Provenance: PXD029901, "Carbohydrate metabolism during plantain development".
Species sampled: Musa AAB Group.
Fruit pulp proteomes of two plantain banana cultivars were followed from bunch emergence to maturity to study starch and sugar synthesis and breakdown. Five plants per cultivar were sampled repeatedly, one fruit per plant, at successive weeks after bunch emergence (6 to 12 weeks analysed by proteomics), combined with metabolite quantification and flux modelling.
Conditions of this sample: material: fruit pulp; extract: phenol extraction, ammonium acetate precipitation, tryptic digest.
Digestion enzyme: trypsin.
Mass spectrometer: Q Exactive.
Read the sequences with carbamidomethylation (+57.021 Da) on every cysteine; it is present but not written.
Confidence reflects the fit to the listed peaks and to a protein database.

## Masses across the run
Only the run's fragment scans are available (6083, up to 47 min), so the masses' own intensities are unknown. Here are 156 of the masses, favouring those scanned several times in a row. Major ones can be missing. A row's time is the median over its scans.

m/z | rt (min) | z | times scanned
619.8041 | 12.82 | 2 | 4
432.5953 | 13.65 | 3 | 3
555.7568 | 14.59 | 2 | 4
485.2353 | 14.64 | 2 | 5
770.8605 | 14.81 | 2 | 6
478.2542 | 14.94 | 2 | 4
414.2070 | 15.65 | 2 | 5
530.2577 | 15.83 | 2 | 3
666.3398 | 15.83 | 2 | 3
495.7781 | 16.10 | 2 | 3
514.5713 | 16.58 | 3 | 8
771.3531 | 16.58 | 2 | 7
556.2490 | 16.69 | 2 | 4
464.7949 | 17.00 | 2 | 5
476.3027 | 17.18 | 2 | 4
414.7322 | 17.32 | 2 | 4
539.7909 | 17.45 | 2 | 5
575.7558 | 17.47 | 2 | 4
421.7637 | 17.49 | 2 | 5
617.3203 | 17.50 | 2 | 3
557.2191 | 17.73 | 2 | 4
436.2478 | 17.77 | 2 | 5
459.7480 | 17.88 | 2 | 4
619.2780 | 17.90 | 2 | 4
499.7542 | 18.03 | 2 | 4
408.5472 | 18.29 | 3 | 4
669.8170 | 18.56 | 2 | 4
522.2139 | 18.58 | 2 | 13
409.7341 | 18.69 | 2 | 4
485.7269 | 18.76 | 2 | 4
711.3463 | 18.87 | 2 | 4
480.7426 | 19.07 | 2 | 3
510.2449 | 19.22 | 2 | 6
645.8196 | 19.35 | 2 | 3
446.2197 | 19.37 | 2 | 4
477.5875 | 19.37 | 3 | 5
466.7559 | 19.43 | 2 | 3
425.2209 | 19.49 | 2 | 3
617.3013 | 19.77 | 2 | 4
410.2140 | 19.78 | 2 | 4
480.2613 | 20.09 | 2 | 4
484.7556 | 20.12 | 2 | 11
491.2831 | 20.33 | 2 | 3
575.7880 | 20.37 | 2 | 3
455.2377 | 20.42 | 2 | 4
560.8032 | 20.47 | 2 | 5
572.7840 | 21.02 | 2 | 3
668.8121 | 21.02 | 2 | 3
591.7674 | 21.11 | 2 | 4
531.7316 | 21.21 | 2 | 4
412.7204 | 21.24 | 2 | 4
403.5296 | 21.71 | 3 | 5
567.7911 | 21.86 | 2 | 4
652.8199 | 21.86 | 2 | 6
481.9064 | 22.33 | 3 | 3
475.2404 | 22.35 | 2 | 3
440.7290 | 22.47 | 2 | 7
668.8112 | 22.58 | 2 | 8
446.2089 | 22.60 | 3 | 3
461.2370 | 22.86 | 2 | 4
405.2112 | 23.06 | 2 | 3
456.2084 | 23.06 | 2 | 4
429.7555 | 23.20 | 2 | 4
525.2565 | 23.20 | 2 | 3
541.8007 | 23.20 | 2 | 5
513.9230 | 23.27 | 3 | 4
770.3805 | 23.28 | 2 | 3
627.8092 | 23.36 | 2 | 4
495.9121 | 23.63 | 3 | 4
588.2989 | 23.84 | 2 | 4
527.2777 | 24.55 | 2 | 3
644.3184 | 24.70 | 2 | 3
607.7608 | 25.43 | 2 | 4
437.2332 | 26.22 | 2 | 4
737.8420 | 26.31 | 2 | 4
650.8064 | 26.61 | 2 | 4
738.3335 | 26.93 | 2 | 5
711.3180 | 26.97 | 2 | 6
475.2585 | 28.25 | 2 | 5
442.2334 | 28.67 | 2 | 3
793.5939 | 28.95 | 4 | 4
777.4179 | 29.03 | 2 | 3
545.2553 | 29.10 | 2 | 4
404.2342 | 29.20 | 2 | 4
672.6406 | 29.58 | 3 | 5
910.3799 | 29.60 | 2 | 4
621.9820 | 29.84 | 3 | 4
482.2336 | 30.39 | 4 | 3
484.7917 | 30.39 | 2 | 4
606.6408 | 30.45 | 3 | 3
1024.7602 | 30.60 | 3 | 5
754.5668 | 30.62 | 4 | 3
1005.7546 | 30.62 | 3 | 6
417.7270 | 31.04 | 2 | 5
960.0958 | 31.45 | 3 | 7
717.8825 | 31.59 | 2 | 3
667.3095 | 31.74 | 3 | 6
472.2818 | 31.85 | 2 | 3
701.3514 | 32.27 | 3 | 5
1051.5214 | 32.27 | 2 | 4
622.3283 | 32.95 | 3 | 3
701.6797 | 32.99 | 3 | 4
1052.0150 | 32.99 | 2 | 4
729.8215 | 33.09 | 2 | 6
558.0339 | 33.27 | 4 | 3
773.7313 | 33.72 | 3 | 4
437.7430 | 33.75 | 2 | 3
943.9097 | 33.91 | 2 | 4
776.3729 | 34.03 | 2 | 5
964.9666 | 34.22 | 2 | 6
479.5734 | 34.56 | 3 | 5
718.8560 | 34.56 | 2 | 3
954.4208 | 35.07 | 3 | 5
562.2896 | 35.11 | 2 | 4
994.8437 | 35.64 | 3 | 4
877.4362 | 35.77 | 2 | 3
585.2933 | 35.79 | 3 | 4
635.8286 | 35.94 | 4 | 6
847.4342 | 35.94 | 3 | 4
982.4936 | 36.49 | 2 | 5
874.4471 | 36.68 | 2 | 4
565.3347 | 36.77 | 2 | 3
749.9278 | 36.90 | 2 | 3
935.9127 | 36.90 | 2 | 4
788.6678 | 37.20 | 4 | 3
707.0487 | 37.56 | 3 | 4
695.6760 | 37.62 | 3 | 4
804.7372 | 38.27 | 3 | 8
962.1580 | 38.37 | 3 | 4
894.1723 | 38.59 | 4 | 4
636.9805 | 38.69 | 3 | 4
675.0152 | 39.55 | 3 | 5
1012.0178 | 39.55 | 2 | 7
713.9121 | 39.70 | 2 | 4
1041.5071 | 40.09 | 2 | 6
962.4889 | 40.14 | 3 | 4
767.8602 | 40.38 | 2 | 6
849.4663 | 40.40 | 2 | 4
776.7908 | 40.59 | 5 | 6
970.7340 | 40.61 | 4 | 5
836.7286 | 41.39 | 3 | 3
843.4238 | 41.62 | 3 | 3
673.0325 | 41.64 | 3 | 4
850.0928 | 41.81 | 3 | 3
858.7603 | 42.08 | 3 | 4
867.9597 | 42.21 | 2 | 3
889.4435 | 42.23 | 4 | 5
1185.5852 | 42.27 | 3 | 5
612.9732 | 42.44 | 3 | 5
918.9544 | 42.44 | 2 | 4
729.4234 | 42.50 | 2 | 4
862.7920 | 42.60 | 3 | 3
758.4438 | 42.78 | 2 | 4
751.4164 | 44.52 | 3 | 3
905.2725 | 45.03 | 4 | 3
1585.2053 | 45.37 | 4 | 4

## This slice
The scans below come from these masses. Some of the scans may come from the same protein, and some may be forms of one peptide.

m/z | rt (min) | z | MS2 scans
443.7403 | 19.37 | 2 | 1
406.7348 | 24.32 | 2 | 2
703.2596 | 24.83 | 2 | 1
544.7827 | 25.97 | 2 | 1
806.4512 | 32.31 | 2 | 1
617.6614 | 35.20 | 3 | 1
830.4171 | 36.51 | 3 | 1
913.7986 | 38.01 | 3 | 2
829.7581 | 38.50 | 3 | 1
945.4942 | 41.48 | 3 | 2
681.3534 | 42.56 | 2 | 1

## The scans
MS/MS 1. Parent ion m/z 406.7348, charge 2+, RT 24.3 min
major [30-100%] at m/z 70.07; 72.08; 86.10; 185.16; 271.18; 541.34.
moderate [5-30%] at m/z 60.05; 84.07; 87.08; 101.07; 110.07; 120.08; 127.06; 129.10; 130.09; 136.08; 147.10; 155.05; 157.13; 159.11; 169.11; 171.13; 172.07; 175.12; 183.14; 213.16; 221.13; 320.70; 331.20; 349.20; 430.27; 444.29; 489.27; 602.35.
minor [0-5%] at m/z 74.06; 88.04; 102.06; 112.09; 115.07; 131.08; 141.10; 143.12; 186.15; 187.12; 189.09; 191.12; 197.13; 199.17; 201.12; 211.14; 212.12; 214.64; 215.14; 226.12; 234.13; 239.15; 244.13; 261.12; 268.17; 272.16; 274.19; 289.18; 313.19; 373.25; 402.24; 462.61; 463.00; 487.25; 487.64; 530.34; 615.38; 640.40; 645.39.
Matches:
- GDVPAVVR (99%)
Protein: Superoxide dismutase (GSMUA_199280.1, A0A804IDS8, Musa acuminata)
Ions assigned:
70.07,immonium P
72.08,immonium V
88.04,immonium D
112.09,immonium R-NH3
175.12,y1
197.13,internal VP
244.13,a3
268.17,internal VPA
271.18,y5^2+
274.19,y2
373.25,y3
444.29,y4
541.34,y5

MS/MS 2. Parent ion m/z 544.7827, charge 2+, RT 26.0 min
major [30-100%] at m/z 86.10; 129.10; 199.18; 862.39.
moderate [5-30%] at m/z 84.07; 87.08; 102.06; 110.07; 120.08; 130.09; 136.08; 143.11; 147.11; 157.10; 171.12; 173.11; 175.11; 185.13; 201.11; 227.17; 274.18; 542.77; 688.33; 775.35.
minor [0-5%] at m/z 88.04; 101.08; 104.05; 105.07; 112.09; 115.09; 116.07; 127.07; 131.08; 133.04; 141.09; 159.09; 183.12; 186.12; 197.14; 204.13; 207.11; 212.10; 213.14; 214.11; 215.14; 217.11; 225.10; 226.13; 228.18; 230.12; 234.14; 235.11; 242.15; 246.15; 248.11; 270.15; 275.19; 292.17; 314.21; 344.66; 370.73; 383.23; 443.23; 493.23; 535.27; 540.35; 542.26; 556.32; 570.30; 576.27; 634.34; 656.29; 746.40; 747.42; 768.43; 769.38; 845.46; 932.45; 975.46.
Matches:
- LLSSPSDDVR (90%)
Protein: IBB domain-containing protein (MUK42_19679, A0A9E7FYV7, Musa troglodytarum)
Ions assigned:
86.10,immonium L/I
88.04,immonium D
112.09,immonium R-NH3
314.21,b3
344.66,y6^2+
383.23,b4-H2O
688.33,y6
775.35,y7
862.39,y8
975.46,y9

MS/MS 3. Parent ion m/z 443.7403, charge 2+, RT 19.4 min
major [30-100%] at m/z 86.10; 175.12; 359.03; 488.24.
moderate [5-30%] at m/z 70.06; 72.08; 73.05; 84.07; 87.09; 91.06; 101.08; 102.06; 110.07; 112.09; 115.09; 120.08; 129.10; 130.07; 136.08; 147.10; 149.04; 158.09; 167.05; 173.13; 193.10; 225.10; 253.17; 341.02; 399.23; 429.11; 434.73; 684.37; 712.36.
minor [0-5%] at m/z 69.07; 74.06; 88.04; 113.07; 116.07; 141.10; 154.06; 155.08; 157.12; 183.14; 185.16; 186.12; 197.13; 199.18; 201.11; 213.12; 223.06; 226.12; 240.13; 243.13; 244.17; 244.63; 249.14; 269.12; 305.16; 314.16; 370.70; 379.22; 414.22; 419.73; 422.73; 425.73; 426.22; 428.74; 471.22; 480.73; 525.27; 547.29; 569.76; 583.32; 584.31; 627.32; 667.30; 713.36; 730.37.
Matches:
- [+42.0106]-SLRPSER (50%)
- other (50%)
Protein: IBB domain-containing protein (MUK42_19679, A0A9E7FYV7, Musa troglodytarum), if the peptide is right
Ions assigned:
86.10,immonium L/I
102.06,a1
112.09,immonium R-NH3
158.09,y1-NH3
175.12,y1
240.13,b4-NH3^2+
243.13,b2
244.63,y4^2+
314.16,y5-NH3^2+
370.70,y6-NH3^2+
379.22,y6^2+
399.23,b3
434.73,precursor-H2O^2+
471.22,y4-NH3
488.24,y4
583.32,b5
627.32,y5-NH3
684.37,a6
712.36,b6

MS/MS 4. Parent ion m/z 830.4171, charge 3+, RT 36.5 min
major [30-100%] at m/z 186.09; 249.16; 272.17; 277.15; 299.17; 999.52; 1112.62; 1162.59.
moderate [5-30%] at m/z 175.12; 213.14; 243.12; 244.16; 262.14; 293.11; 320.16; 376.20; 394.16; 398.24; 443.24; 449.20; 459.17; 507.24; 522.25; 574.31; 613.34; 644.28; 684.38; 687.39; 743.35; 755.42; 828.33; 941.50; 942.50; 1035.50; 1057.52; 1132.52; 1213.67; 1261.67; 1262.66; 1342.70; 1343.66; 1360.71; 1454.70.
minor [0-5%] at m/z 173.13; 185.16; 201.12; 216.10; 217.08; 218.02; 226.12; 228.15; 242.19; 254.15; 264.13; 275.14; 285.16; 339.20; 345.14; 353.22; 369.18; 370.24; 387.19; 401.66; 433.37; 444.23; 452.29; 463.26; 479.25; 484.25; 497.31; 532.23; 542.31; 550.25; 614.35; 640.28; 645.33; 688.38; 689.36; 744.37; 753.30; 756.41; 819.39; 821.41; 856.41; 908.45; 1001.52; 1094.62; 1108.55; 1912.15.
Matches:
- YLVSQGCVKPLCDLLVCPDPR (90%)
Protein: a variant or close relative of IBB domain-containing protein (MUK42_19679, A0A9E7FYV7, Musa troglodytarum)
Ions assigned:
175.12,y1
249.16,a2
272.17,y2
277.15,b2
463.26,b4
484.25,y4
644.28,y5
743.35,y6
1057.52,y18^2+
1454.70,y12

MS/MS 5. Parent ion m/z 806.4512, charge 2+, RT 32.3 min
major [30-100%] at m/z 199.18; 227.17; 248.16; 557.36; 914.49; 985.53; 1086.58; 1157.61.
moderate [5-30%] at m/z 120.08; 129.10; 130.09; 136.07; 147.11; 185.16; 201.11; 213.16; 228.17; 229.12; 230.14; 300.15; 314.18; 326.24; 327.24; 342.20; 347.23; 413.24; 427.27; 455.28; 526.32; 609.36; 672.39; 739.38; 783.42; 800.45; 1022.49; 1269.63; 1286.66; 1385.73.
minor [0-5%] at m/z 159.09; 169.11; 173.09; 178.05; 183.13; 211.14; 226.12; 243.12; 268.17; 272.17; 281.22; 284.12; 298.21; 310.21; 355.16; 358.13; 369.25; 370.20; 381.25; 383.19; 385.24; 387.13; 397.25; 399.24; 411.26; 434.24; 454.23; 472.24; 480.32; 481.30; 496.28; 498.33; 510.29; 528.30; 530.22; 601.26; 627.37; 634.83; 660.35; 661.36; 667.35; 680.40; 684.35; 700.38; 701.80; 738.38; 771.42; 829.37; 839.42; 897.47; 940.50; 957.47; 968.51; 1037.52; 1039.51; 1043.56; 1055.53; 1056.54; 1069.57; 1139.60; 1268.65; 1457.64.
Matches:
- LLVEATANQDPLVTK (99%)
Protein: Superoxide dismutase (GSMUA_199280.1, A0A804IDS8, Musa acuminata)
Ions assigned:
129.10,y1-H2O
130.09,y1-NH3
147.11,y1
173.09,internal AT
199.18,a2
211.14,internal PL
213.16,internal LV
227.17,b2
229.12,internal VE
248.16,y2
300.15,internal VEA
310.21,internal PLV
342.20,internal LVE
347.23,y3
358.13,internal NQD
411.26,internal PLVT
413.24,internal LVEA
454.23,internal QDPL
455.28,b4
498.33,a5
526.32,b5
557.36,y5
609.36,b6-H2O
627.37,b6
634.83,y12-H2O^2+
672.39,y6
680.40,b7-H2O
684.35,y13-H2O^2+
783.42,y7-NH3
800.45,y7
897.47,y8-NH3
914.49,y8
968.51,y9-NH3
985.53,y9
1037.52,b10-H2O
1055.53,b10
1086.58,y10
1139.60,y11-H2O
1157.61,y11
1268.65,y12-H2O
1269.63,y12-NH3
1286.66,y12
1385.73,y13

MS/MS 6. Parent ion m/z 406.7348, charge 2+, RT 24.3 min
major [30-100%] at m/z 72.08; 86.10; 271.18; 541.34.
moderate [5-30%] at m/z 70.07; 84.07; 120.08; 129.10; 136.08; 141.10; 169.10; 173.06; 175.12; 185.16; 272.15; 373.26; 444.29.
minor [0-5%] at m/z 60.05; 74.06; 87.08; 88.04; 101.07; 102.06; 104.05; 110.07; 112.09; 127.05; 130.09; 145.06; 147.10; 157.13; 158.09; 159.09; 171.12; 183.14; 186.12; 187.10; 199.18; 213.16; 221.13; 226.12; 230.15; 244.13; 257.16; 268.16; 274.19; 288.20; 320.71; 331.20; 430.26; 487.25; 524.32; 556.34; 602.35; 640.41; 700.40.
Same precursor as scan 1 and at about the same time. Recurring here: scan 1's y1, y2, y3, y4, y5 and y5^2+.
Matches:
- GDVPAVVR (99%)
Protein: Superoxide dismutase (GSMUA_199280.1, A0A804IDS8, Musa acuminata)
Ions assigned:
70.07,immonium P
72.08,immonium V
88.04,immonium D
112.09,immonium R-NH3
145.06,a2
158.09,y1-NH3
175.12,y1
244.13,a3
257.16,y2-NH3
268.16,internal VPA
271.18,y5^2+
274.19,y2
320.71,y6^2+
373.26,y3
444.29,y4
524.32,y5-NH3
541.34,y5
640.41,y6

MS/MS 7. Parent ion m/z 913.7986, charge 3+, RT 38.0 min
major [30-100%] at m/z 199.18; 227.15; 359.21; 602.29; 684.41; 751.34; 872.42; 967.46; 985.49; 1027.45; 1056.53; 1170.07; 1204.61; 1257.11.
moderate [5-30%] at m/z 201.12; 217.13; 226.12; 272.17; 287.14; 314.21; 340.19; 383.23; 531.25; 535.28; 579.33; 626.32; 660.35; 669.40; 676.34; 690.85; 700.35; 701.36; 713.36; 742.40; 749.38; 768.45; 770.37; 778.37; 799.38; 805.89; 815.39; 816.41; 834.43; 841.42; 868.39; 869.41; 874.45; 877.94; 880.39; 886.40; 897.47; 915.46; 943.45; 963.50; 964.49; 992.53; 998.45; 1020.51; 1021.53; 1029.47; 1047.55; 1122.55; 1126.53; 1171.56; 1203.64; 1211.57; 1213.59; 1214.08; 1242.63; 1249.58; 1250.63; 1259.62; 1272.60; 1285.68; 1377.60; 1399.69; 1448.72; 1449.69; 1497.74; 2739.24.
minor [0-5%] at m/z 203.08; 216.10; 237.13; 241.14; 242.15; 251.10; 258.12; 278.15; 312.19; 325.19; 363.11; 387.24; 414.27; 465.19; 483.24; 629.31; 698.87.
Matches:
- LLSSPSDDVREQAVWALGNVAGDSPR (99%)
Protein: IBB domain-containing protein (MUK42_19679, A0A9E7FYV7, Musa troglodytarum)
Ions assigned:
199.18,a2
201.12,internal LS
242.15,internal ALG
258.12,internal WA
272.17,y2
314.21,b3
383.23,b4-H2O
531.25,y5
602.29,y6
690.85,b13-H2O^2+
700.35,b7
701.36,y7
749.38,b14^2+
815.39,b8
869.41,b16-NH3^2+
872.42,y9
877.94,b16^2+
985.49,y10
1020.51,y19^2+
1056.53,y11
1170.07,y22^2+
1213.59,y23^2+
1242.63,y12
1257.11,y24^2+
1497.74,b14

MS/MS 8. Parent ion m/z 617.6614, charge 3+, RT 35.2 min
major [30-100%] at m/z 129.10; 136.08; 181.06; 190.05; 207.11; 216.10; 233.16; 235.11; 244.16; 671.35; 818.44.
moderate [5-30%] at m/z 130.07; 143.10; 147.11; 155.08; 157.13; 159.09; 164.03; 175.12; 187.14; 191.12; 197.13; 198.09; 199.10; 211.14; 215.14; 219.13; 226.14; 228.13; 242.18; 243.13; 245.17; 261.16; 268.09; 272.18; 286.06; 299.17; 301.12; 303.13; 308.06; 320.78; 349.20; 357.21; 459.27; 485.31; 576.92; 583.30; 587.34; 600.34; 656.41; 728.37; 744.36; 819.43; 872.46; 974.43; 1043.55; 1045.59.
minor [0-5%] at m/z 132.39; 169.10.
Matches:
- SQSFLDQGLFKDQLPK (90%)
Protein: (wild Malaysian banana) hypothetical protein (GSMUA_176050.1, A0A804JLX8, Musa acuminata)
Ions assigned:
147.11,y1
198.09,b2-H2O
216.10,b2
303.13,b3
485.31,y4
583.30,y5-NH3
587.34,y10^2+
600.34,y5
818.44,y14^2+
1045.59,y9

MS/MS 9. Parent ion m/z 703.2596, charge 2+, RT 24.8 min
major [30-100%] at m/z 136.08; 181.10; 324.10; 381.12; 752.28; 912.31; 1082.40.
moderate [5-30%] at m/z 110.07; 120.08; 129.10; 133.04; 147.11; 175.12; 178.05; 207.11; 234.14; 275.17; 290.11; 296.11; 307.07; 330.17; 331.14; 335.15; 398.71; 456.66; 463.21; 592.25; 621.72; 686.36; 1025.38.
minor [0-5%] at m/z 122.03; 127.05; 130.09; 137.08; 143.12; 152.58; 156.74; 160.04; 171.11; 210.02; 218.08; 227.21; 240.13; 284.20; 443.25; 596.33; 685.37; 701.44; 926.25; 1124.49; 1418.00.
Matches:
- YCGLCCEQCR (99%)
Protein: (wild Malaysian banana) hypothetical protein (GSMUA_158640.1, A0A804JFK0, Musa acuminata)
Ions assigned:
133.04,immonium C(cam)
136.08,immonium Y
175.12,y1
296.11,a2
324.10,b2
331.14,internal CGL
335.15,y2
381.12,b3
456.66,y6^2+
463.21,y3
592.25,y4
621.72,y9^2+
752.28,y5
912.31,y6
1025.38,y7
1082.40,y8

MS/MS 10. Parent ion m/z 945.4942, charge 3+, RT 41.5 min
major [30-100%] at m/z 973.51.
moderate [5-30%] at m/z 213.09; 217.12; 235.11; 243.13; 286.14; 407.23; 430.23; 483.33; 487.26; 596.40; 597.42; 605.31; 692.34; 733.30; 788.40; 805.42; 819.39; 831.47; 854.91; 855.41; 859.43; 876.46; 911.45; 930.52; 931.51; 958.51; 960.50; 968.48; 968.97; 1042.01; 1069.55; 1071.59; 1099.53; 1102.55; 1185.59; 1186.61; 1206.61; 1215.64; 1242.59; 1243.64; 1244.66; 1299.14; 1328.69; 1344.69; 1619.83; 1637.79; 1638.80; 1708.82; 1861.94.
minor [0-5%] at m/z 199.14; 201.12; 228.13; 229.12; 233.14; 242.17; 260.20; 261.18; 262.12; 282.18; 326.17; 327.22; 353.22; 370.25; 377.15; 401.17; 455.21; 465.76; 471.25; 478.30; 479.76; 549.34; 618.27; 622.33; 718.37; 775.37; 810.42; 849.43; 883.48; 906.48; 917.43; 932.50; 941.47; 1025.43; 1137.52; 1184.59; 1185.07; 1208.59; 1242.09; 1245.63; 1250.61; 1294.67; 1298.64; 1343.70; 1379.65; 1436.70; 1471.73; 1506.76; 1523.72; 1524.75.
Matches:
- LKVAALPDLEYDYGALEPAISGEIMR (90%)
Protein: Superoxide dismutase (GSMUA_199280.1, A0A804IDS8, Musa acuminata)
Ions assigned:
201.12,internal IS
213.09,internal PD
229.12,internal DL
242.17,b5^2+
282.18,internal ALP
326.17,internal LPD
353.22,internal AALP
370.25,internal KVAA
430.23,y8-NH3^2+
455.21,internal PDLE
483.33,b5
487.26,y9^2+
605.31,y5
618.27,internal PDLEY
692.34,y6
733.30,internal PDLEYD
788.40,y7-NH3
805.42,y7
810.42,b15^2+
859.43,y8-NH3
876.46,y8
973.51,y9
1102.55,y10
1215.64,y11
1328.69,b12
1343.70,y13
1344.69,y13 13C
1506.76,y14
1619.83,b15
1861.94,b17

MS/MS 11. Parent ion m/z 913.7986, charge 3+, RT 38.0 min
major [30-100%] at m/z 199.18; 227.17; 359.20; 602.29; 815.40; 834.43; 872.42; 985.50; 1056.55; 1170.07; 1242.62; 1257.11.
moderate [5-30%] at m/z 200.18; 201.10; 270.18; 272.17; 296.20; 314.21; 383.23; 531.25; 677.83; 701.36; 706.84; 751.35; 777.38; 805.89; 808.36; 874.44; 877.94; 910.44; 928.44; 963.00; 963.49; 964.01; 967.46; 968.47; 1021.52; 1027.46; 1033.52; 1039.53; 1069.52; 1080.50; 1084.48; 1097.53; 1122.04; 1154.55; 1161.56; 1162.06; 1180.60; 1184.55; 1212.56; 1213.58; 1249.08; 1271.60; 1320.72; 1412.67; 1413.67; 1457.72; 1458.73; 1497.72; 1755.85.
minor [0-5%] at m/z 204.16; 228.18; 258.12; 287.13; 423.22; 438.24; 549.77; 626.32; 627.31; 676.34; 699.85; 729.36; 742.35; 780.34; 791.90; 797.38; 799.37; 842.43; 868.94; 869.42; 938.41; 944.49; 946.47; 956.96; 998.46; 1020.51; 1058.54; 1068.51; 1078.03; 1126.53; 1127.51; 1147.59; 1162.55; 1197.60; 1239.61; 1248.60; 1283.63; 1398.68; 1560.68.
Same precursor as scan 7 and at about the same time. Recurring here: scan 7's y9, y10, y11, y12, y19^2+, y22^2+, y23^2+ and y24^2+.
Matches:
- LLSSPSDDVREQAVWALGNVAGDSPR (99%)
Protein: IBB domain-containing protein (MUK42_19679, A0A9E7FYV7, Musa troglodytarum)
Ions assigned:
258.12,internal WA
272.17,y2
296.20,b3-H2O
314.21,b3
359.20,y3
383.23,b4-H2O
531.25,y5
602.29,y6
699.85,b13^2+
701.36,y7
797.38,b8-H2O
815.40,y8
842.43,b15^2+
868.94,b16-H2O^2+
869.42,b16-NH3^2+
872.42,y9
877.94,b16^2+
963.00,b18^2+
968.47,y10-NH3
985.50,y10
1020.51,y19^2+
1039.53,y11-NH3
1056.55,y11
1069.52,y20-NH3^2+
1078.03,y20^2+
1161.56,y22-NH3^2+
1162.06,y22-NH3^2+ 13C
1170.07,y22^2+
1213.58,y23^2+
1242.62,y12
1248.60,y24-NH3^2+
1257.11,y24^2+
1398.68,b13

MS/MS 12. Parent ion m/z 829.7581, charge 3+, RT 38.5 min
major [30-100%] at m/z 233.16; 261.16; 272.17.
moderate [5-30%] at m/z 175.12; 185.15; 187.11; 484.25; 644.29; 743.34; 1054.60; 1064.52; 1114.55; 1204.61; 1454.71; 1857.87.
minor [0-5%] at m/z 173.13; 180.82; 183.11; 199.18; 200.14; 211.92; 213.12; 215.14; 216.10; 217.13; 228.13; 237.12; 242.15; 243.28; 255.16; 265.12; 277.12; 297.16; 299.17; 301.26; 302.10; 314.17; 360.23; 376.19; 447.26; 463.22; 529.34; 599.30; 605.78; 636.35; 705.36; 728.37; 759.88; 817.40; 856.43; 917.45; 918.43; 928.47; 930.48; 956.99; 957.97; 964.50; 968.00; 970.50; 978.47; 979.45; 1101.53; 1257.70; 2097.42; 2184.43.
Matches:
- FLVSQGCIKPLCDLLVCPDPR (99%)
Protein: IBB domain-containing protein (MUK42_19679, A0A9E7FYV7, Musa troglodytarum)
Ions assigned:
175.12,y1
187.11,internal VS
216.10,internal SQ
233.16,a2
261.16,b2
272.17,y2
360.23,b3
447.26,b4
484.25,y4
644.29,y5
743.34,y6
759.88,b13^2+
856.43,y7
928.47,y15^2+
956.99,y16^2+
1064.52,y18^2+
1454.71,y12

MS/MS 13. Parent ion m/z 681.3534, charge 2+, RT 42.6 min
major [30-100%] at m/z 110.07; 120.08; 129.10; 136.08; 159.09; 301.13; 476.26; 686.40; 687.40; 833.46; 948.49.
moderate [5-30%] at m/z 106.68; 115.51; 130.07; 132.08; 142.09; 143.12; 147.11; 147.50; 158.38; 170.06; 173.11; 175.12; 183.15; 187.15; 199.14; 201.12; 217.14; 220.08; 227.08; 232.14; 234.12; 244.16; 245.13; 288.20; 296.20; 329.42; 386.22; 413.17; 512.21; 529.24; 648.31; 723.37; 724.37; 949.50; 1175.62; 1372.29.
Matches:
- WGGIDFPLPFGR (99%)
Protein: ATP citrate synthase (GSMUA_01560.1, A0A804LB74, Musa acuminata)
Ions assigned:
120.08,immonium F
159.09,immonium W
175.12,y1
217.14,internal FP-CO
232.14,y2
245.13,internal FP
301.13,b3
476.26,y4
529.24,b5
686.40,y6
833.46,y7
948.49,y8
1175.62,y11

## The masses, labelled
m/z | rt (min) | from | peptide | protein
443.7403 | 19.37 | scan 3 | [+42.0106]-SLRPSER (uncertain) | IBB domain-containing protein (A0A9E7FYV7), if the peptide is right
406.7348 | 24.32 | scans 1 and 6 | GDVPAVVR | Superoxide dismutase (A0A804IDS8)
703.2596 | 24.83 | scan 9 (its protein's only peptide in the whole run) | YCGLCCEQCR | (wild Malaysian banana) hypothetical protein (A0A804JFK0) (rests on one peptide)
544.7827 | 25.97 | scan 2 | LLSSPSDDVR | IBB domain-containing protein (A0A9E7FYV7)
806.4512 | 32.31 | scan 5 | LLVEATANQDPLVTK | Superoxide dismutase (A0A804IDS8)
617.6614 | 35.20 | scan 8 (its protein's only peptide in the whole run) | SQSFLDQGLFKDQLPK | (wild Malaysian banana) hypothetical protein (A0A804JLX8) (rests on one peptide)
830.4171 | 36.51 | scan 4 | YLVSQGCVKPLCDLLVCPDPR | a variant or close relative of IBB domain-containing protein (A0A9E7FYV7)
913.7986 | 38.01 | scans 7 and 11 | LLSSPSDDVREQAVWALGNVAGDSPR | IBB domain-containing protein (A0A9E7FYV7)
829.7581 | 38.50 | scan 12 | FLVSQGCIKPLCDLLVCPDPR | IBB domain-containing protein (A0A9E7FYV7)
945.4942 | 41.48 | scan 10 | LKVAALPDLEYDYGALEPAISGEIMR | Superoxide dismutase (A0A804IDS8)
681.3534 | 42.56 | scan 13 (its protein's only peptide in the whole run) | WGGIDFPLPFGR | ATP citrate synthase (A0A804LB74) (rests on one peptide)

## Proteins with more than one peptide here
- Scans 1, 5, 6 and 10: 3 peptides of Superoxide dismutase (GSMUA_199280.1, A0A804IDS8, Musa acuminata). These scans cover residues 40-65, 93-100 and 179-193 of its 243 residues.
- Scans 2, 4, 7, 11 and 12: 4 peptides of IBB domain-containing protein (MUK42_19679, A0A9E7FYV7, Musa troglodytarum) or of its close relatives. Scan 3 may belong here too.